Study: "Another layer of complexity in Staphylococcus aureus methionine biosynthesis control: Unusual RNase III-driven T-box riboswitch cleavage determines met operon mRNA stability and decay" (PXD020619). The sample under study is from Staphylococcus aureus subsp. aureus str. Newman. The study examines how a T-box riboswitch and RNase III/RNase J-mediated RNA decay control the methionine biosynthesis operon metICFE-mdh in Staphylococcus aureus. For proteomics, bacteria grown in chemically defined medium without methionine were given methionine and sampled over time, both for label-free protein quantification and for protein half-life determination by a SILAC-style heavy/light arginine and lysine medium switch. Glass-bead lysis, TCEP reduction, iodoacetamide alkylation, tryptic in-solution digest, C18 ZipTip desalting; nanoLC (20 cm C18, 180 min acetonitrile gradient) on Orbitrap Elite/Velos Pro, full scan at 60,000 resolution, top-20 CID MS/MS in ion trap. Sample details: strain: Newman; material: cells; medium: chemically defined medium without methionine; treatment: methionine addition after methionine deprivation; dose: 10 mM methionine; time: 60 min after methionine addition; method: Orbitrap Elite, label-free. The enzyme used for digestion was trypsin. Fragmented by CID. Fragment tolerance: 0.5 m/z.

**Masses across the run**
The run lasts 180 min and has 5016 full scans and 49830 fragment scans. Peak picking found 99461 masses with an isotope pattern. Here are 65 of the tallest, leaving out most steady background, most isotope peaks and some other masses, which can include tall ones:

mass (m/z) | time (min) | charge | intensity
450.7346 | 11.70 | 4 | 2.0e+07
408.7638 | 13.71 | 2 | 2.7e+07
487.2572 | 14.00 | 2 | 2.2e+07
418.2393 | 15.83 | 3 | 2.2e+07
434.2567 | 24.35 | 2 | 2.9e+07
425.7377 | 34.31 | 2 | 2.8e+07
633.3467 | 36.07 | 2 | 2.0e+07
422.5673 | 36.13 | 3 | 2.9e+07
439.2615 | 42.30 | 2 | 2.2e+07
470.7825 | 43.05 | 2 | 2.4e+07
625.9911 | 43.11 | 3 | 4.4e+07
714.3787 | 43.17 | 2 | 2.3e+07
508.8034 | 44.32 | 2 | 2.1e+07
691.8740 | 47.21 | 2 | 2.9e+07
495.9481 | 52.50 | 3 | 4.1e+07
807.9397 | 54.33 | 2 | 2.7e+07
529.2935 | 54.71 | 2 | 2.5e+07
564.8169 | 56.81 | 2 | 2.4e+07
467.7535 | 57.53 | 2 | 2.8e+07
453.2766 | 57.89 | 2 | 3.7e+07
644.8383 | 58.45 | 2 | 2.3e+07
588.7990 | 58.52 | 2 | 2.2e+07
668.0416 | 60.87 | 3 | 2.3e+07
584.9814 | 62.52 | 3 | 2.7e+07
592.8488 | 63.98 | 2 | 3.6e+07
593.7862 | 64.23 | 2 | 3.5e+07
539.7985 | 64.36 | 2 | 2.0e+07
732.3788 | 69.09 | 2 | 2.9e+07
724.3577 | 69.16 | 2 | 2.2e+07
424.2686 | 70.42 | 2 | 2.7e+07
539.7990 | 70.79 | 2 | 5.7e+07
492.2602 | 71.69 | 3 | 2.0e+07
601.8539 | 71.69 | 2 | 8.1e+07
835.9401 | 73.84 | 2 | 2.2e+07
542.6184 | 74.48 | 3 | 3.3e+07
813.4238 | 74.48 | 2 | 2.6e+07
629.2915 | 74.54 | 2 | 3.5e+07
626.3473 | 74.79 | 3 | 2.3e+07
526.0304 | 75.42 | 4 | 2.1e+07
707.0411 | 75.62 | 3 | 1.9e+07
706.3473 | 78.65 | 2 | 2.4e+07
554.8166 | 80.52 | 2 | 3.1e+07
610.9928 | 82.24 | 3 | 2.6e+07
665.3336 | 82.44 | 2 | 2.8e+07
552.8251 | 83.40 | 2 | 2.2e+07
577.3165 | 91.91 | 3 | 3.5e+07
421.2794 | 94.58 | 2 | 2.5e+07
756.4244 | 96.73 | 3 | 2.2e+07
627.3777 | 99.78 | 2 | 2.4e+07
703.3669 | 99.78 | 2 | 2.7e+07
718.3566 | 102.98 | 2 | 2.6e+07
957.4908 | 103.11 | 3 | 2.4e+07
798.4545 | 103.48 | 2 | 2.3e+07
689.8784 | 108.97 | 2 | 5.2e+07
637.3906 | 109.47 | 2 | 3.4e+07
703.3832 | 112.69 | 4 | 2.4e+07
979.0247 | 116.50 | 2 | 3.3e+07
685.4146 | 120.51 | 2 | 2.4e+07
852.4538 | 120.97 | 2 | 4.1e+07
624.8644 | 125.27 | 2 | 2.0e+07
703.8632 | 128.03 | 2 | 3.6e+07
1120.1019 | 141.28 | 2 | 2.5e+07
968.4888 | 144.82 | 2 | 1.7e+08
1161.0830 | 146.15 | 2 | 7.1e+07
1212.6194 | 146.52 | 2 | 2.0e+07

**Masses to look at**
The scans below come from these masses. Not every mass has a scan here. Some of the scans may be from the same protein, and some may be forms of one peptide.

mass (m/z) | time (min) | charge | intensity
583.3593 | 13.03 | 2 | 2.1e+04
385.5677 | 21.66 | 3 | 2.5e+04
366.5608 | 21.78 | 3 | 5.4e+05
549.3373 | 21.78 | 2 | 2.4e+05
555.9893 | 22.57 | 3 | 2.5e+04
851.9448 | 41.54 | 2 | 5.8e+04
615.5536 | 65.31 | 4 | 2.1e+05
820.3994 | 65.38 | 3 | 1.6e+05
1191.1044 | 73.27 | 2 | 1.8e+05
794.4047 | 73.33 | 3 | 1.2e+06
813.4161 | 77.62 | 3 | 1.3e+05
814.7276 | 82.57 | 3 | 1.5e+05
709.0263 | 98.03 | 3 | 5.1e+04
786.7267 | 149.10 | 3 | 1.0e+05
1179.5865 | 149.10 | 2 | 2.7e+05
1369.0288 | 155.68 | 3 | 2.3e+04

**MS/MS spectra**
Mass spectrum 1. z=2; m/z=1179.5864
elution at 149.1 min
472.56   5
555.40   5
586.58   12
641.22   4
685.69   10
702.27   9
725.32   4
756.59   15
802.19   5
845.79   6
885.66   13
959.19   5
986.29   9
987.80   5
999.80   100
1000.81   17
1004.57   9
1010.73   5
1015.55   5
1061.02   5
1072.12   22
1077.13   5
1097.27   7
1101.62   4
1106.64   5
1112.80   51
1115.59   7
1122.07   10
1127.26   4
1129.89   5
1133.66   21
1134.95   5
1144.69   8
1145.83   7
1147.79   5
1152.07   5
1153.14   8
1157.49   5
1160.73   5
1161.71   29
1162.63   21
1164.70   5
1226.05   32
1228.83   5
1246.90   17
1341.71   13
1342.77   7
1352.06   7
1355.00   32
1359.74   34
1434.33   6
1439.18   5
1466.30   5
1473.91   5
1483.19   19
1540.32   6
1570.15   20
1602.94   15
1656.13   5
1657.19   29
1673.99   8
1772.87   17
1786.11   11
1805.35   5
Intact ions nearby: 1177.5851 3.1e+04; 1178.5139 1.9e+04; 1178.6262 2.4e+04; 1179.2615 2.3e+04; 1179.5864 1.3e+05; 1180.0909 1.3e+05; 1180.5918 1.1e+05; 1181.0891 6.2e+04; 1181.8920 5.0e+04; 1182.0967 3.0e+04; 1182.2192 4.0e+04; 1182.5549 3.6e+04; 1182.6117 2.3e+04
Ion assignments:
y4	472.56
y5 +N	586.58
y6 +V	685.69
y7 +A	756.59
y8 +E	885.66
y9 +N	999.80
y10 +I	1112.80
y11 +L	1226.05
y12 +E	1355.00
y13 +Q	1483.19
y14 +S	1570.15
y15 +S	1657.19
y16 +E	1786.11
b7	702.27
b10 +SSQ	1004.57
b11 +E	1133.66
b12 +L	1246.90
b13 +I	1359.74
b14 +N	1473.91
b15 +E	1602.94
b16 +A	1673.99
b17 +V	1772.87
b6-H2O	555.40
b11-H2O	1115.59
b12-H2O	1228.83
b13-H2O	1341.71
y9 isotope	1000.81
Top candidate: AAADDEESSQELINEAVNLLVK
Certainty: 99%
From: Persulfide-sensing transcriptional repressor CstR (Q9S0M7)

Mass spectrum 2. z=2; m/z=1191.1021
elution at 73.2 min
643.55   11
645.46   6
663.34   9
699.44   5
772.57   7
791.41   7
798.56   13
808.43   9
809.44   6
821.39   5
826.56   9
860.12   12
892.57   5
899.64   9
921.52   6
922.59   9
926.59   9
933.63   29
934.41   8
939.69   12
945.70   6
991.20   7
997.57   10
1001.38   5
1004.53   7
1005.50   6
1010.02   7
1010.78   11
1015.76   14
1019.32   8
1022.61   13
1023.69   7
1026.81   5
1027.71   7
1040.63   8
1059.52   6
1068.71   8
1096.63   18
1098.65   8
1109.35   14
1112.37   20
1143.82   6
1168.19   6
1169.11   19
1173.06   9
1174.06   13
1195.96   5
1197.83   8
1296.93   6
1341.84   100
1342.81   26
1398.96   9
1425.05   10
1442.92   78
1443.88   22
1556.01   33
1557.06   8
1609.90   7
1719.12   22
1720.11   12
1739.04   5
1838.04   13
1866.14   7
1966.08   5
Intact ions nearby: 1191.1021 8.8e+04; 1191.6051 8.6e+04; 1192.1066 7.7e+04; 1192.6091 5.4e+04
Ion assignments:
y6	643.55
y7 +E	772.57
y9 +NE	1015.76
y10 +K	1143.82
y12 +PT	1341.84
y13 +T	1442.92
y14 +I	1556.01
y15 +Y	1719.12
y15^2	860.12
y16 +F	1866.14
y16^2	933.63
y17^2 +D	991.20
y18^2 +A	1026.81
y20^2 +GN	1112.37
b7	663.34
b8 +Y	826.56
b9 +I	939.69
b10 +T	1040.63
b15	1609.90
b16 +E	1739.04
b17 +V	1838.04
b18 +Q	1966.08
b19^2 +A	1019.32
b20^2 +V	1068.71
b7-H2O	645.46
b8-H2O	808.43
b9-H2O	921.52
b9-NH3	922.59
b10-H2O	1022.61
a8	798.56
y12 isotope	1342.81
y13 isotope	1443.88
y14 isotope	1557.06
y15 isotope	1720.11
Top candidate: TGGNADFYITPTKNEEVQAVVK
Certainty: 99%
From: UDP-N-acetylenolpyruvoylglucosamine reductase (murB, A6QF47)

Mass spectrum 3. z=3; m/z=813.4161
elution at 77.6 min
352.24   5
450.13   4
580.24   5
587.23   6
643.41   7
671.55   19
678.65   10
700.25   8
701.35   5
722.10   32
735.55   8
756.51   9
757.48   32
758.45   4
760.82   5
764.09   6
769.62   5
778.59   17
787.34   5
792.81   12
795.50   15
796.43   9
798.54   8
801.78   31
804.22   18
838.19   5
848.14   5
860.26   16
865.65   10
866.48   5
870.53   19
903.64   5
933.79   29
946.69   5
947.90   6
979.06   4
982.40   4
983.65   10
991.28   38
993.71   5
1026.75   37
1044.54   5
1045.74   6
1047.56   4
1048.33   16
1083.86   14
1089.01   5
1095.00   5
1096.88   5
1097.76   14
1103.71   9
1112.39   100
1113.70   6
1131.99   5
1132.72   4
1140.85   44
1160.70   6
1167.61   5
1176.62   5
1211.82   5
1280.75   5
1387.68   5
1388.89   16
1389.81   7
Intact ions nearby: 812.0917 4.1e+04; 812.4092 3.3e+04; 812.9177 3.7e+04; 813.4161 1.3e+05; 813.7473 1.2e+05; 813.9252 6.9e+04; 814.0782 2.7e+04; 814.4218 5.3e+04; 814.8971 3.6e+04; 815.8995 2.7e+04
Against scan 2, this peptide measures about 57.04 Da heavier. Shared peaks include that scan's y6, y15^2, y16^2, y17^2, y18^2 and y20^2. Moved by the same mass, divided by the ion's charge: scan 2's b19^2 to 1047.56.
Ion assignments:
y6	643.41
y12^2	671.55
y13^2 +T	722.10
y14^2 +I	778.59
y15^2 +Y	860.26
y16^2 +F	933.79
y17^2 +D	991.28
y18^2 +A	1026.75
y19^2 +N	1083.86
y20^2 +G	1112.39
y21^2 +G	1140.85
b17^2	947.90
b19^2 +QA	1047.56
b11-H2O	1176.62
Top candidate: [Carbamidomethyl]-TGGNADFYITPTKNEEVQAVVK
Certainty: 65%
Also possible: another sequence or form 35%
From: UDP-N-acetylenolpyruvoylglucosamine reductase (murB, A6QF47), if the peptide is right

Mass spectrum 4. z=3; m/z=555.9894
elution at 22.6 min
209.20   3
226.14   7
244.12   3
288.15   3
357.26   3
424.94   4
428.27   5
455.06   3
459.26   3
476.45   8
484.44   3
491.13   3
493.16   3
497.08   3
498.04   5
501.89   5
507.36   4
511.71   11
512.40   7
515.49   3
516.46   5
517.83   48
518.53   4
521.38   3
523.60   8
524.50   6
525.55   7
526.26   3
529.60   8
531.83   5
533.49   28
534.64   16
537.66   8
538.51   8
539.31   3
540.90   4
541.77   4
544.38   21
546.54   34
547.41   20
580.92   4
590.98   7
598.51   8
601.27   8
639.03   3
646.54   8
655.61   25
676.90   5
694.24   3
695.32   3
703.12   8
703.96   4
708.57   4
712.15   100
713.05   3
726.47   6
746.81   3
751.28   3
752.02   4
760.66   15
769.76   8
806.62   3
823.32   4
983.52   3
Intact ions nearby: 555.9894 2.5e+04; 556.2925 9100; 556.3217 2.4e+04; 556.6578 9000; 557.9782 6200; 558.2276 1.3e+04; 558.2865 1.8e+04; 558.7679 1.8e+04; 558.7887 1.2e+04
Ion assignments:
y5	598.51
y6 +K	726.47
y8^2 +PK	476.45
y9^2 +N	533.49
y10^2 +D	590.98
y11^2 +E	655.61
y12^2 +L	712.15
y13^3 +K	517.83
b2 +DK	244.12
b3 +L	357.26
b5 +ED	601.27
b13^2	760.66
y11-H2O^2	646.54
y12-H2O^2	703.12
b2-H2O	226.14
Top candidate: DKLEDNPKKPQLIK
Certainty: 99%
From: Alkaline phosphatase synthesis transcriptional regulatory protein (phoP, A0A0H3KGZ9)

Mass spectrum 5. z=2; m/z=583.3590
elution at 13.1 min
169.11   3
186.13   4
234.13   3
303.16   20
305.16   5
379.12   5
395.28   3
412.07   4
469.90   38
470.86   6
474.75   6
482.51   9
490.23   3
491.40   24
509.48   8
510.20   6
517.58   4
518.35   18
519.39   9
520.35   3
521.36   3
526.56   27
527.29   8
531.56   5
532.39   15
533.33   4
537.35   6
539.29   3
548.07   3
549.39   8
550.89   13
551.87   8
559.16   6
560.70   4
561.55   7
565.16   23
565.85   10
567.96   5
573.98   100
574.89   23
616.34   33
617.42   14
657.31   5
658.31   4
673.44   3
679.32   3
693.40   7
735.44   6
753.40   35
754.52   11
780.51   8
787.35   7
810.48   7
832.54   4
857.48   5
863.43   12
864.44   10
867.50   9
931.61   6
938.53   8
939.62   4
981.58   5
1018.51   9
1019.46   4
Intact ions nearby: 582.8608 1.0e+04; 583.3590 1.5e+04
Ion assignments: nothing assigned
Top candidate: none found

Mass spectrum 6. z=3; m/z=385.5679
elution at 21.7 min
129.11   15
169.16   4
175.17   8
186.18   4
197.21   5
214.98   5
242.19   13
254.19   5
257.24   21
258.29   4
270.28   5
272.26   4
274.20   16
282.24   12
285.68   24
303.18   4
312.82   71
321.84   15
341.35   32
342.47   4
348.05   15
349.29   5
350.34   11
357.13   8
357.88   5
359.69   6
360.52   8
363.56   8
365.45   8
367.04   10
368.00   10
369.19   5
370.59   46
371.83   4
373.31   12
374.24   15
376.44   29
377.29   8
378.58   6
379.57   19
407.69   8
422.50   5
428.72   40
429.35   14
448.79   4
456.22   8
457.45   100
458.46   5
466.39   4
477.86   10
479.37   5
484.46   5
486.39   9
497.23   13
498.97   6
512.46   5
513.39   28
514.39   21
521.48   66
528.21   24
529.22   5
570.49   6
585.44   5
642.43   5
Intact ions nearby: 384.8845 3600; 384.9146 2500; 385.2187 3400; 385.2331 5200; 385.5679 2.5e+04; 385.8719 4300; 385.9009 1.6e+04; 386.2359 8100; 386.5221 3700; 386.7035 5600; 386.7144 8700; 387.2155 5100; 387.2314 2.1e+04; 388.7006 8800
Ion assignments: nothing assigned
Top candidate: not identified

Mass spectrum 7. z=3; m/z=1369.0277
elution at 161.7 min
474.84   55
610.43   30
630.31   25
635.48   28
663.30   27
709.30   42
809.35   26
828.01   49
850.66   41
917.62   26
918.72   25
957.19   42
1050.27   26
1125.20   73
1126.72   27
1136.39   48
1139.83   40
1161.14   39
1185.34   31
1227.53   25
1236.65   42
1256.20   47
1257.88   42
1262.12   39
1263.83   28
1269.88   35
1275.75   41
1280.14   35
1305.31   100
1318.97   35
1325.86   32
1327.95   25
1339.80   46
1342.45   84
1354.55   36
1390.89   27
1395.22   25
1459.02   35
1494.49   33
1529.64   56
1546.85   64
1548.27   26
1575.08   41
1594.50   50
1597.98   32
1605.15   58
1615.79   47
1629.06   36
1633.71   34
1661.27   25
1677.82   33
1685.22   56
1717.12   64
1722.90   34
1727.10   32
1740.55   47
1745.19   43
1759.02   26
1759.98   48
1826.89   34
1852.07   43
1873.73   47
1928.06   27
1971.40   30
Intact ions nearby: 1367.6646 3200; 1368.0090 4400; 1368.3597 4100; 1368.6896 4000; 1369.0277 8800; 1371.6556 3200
Ion assignments: nothing assigned
Top candidate: no reliable match

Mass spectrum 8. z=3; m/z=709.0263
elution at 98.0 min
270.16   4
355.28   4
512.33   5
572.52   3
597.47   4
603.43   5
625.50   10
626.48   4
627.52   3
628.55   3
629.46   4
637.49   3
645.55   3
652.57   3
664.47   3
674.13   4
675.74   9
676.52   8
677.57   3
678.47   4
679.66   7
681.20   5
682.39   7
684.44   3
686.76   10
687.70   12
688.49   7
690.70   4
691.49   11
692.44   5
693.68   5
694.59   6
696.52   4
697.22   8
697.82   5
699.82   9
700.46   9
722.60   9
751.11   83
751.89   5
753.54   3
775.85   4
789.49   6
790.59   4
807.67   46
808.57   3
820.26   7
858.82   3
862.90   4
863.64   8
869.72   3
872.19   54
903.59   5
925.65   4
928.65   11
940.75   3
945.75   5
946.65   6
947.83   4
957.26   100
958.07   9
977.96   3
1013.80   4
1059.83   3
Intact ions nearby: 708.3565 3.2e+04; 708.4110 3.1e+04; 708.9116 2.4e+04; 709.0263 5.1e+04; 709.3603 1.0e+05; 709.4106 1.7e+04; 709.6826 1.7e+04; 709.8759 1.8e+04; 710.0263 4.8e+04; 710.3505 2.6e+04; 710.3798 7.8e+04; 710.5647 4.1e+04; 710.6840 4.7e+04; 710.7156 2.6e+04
Ion assignments:
y5	603.43
y10^2	629.46
y11^2 +D	686.76
y12^2 +A	722.60
y13^2 +G	751.11
y14^2 +L	807.67
y15^2 +E	872.19
y16^2 +L	928.65
y17^2 +G	957.26
b3 +VLG	270.16
b5 +LE	512.33
b6 +L	625.50
b7 +G	682.39
b8 +A	753.54
b7-H2O	664.47
b6 isotope	626.48
Top candidate: VLGLELGADDYM[Oxidation]TKPFSPR
Certainty: 99%
From: Alkaline phosphatase synthesis transcriptional regulatory protein (phoP, A0A0H3KGZ9)

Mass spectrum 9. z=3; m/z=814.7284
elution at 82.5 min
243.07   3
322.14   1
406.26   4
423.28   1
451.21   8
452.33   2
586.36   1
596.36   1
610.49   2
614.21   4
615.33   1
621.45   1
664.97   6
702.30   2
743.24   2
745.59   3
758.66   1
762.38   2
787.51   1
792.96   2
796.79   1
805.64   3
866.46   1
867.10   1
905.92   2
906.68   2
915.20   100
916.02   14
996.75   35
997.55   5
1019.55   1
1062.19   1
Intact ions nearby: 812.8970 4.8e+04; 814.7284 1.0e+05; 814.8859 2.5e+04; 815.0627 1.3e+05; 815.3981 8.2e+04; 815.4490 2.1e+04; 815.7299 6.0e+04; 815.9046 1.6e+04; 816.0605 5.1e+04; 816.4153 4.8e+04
Ion assignments:
y14^2	743.24
y17^2 +PSC[Carbamidomethyl]	915.20
y17^3	610.49
y18^2 +Y	996.75
y18^3	664.97
y20^3 +LE	745.59
b4	451.21
b5 +Y	614.21
b4 isotope	452.33
b5 isotope	615.33
Top candidate: [Gln->pyro-Glu]-QPLEYPSC[Carbamidomethyl]GSVFQRPPGHFAGK
Certainty: 90%
From: UDP-N-acetylenolpyruvoylglucosamine reductase (murB, A6QF47)

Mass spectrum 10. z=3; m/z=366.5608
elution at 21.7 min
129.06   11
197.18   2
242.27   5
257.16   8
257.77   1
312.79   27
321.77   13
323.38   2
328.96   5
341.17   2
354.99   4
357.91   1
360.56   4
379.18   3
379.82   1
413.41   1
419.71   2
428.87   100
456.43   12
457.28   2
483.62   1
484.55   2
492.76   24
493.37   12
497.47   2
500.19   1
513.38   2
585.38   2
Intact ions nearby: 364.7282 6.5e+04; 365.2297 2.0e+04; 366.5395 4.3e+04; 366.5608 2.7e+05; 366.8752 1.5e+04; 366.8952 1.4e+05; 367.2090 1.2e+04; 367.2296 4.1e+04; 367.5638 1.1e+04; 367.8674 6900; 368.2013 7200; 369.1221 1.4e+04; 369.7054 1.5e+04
Ion assignments:
y4	513.38
y4^2	257.16
y5^2 +E	321.77
y6^2 +D	379.18
y7^2 +V	428.87
y8^2 +K	492.76
y8^3	328.96
b2 +IK	242.27
b4 +VD	456.43
b5 +E	585.38
y5-H2O^2	312.79
p-H2O^3	360.56
b4 isotope	457.28
Top candidate: IKVDEPLKR
Certainty: 99%
From: UDP-N-acetylenolpyruvoylglucosamine reductase (murB, A6QF47)

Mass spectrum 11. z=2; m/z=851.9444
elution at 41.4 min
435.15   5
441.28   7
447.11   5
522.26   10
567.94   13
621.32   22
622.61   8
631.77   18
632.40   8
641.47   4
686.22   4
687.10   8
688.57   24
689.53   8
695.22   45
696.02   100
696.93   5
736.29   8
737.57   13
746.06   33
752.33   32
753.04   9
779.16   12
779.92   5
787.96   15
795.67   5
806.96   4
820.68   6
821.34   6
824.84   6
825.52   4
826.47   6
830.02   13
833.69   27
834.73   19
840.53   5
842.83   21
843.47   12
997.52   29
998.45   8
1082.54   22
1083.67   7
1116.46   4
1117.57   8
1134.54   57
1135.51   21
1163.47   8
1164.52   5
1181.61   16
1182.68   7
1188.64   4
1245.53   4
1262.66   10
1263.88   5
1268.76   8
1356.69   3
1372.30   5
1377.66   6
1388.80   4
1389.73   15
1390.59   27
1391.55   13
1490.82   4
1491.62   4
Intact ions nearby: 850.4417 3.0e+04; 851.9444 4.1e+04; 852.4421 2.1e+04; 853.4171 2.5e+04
Ion assignments:
y4	435.15
y5 +S	522.26
y6 +V	621.32
y7 +D	736.29
y9 +FN	997.52
y10 +H	1134.54
y10^2	567.94
y11 +K	1262.66
y11^2	631.77
y12 +D	1377.66
y13 +L	1490.82
y13^2	746.06
b4	441.28
b9	1082.54
b10 +V	1181.61
b11 +S	1268.76
b14^2 +SSN	779.16
y10-H2O	1116.46
y10-NH3	1117.57
y11-NH3	1245.53
b6-H2O	688.57
a7	825.52
p-H2O^2	842.83
b6-H2O isotope	689.53
y9 isotope	998.45
b9 isotope	1083.67
y10 isotope	1135.51
b10 isotope	1182.68
y13 isotope	1491.62
Top candidate: LVLDKHFNDVSSSNK
Certainty: 99%
From: Isochorismatase family protein (NWMN_2544, A0A0H3KAV1)

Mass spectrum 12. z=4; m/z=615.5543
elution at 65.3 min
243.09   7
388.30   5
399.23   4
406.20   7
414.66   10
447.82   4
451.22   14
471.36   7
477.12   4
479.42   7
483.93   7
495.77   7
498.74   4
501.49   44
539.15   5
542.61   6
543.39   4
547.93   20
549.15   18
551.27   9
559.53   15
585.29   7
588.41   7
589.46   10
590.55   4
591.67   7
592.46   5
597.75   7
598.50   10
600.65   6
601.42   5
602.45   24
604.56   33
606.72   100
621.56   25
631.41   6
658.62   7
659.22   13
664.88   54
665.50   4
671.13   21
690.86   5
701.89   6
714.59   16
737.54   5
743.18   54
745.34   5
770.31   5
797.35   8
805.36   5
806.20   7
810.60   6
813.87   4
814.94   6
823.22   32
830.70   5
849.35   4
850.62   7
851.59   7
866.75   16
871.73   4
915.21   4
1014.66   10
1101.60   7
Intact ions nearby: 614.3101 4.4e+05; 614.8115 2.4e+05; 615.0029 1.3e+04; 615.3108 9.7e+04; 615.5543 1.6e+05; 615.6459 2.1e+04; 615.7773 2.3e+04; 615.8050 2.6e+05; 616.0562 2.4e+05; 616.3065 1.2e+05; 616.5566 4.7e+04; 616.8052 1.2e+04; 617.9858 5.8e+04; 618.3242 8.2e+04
Compared with scan 9, this peptide measures about 17.02 Da heavier. The peaks in common include that scan's y14^2, y17^2 and y18^3. Moved by the same mass: scan 9's b5 to 631.41.
Ion assignments:
y5	559.53
y8 +PPG	810.60
y10^2 +QR	547.93
y11^2 +F	621.56
y11^3	414.66
y12^2 +V	671.13
y13^2 +S	714.59
y14^2 +G	743.18
y15^2 +C[Carbamidomethyl]	823.22
y16^2 +S	866.75
y17^2 +P	915.21
y18^3 +Y	664.88
b5	631.41
y17-H2O^3	604.56
b4-NH3	451.22
b7-H2O	797.35
Top candidate: QPLEYPSC[Carbamidomethyl]GSVFQRPPGHFAGK
Certainty: 99%
From: UDP-N-acetylenolpyruvoylglucosamine reductase (murB, A6QF47)

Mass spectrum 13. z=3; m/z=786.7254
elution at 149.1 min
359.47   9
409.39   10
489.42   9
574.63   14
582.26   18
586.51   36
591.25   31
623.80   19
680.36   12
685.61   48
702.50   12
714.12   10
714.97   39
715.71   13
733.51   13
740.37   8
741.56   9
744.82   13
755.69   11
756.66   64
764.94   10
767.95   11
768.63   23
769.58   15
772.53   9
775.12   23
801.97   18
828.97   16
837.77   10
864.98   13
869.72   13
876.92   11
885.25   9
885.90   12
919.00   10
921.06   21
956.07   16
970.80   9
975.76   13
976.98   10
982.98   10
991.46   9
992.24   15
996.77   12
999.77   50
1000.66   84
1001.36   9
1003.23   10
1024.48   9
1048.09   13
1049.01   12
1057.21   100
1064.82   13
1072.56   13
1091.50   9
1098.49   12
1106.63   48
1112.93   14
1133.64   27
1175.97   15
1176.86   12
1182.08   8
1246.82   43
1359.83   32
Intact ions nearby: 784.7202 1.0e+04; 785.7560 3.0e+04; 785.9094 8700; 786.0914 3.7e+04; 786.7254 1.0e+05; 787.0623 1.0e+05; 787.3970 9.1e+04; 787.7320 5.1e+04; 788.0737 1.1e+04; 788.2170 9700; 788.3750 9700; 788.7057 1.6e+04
The same neutral mass as scan 1, in a different charge state and at about the same time. Shared peaks include scan 1's b11, b12, b13, y5, y6, y7, y9 and y10.
Ion assignments:
y3 +LVK	359.47
y5 +NL	586.51
y6 +V	685.61
y7 +A	756.66
y9 +NE	999.77
y10 +I	1112.93
b7	702.50
b11	1133.64
b12 +L	1246.82
b13 +I	1359.83
b15^2 +NE	801.97
b16^2 +A	837.77
b19^2 +VNL	1000.66
b20^2 +L	1057.21
b21^2 +V	1106.63
Top candidate: AAADDEESSQELINEAVNLLVK
Certainty: 99%
From: Persulfide-sensing transcriptional repressor CstR (Q9S0M7)

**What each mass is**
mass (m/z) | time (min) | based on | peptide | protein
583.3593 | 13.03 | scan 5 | unlabelled | -
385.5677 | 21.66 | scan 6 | unlabelled | -
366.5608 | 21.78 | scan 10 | IKVDEPLKR | murB
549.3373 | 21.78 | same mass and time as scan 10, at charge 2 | IKVDEPLKR | murB
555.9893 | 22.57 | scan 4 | DKLEDNPKKPQLIK | phoP
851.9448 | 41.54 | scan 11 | LVLDKHFNDVSSSNK | Isochorismatase family protein (A0A0H3KAV1)
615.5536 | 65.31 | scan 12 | QPLEYPSC[Carbamidomethyl]GSVFQRPPGHFAGK | murB
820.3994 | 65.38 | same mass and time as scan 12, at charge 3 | QPLEYPSC[Carbamidomethyl]GSVFQRPPGHFAGK | murB
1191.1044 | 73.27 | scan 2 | TGGNADFYITPTKNEEVQAVVK | murB
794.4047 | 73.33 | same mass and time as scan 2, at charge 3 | TGGNADFYITPTKNEEVQAVVK | murB
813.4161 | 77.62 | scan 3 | [Carbamidomethyl]-TGGNADFYITPTKNEEVQAVVK (uncertain) | murB, if the peptide is right
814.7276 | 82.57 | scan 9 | [Gln->pyro-Glu]-QPLEYPSC[Carbamidomethyl]GSVFQRPPGHFAGK | murB
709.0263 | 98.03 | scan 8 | VLGLELGADDYM[Oxidation]TKPFSPR | phoP
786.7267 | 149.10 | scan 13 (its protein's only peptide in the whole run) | AAADDEESSQELINEAVNLLVK | Persulfide-sensing transcriptional repressor CstR (Q9S0M7) (rests on one peptide)
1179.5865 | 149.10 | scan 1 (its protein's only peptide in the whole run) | AAADDEESSQELINEAVNLLVK | Persulfide-sensing transcriptional repressor CstR (Q9S0M7) (rests on one peptide)
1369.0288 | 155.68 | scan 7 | unlabelled | -

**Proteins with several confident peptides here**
- Scans 2, 9, 10 and 12: 3 peptides of UDP-N-acetylenolpyruvoylglucosamine reductase (murB, A6QF47). These scans cover residues 19-27, 33-54 and 217-238 of its 307 residues. Scan 3 may belong here too.
- Scans 4 and 8: 2 peptides of Alkaline phosphatase synthesis transcriptional regulatory protein (phoP, A0A0H3KGZ9). These scans cover residues 90-108 and 206-219 of its 234 residues.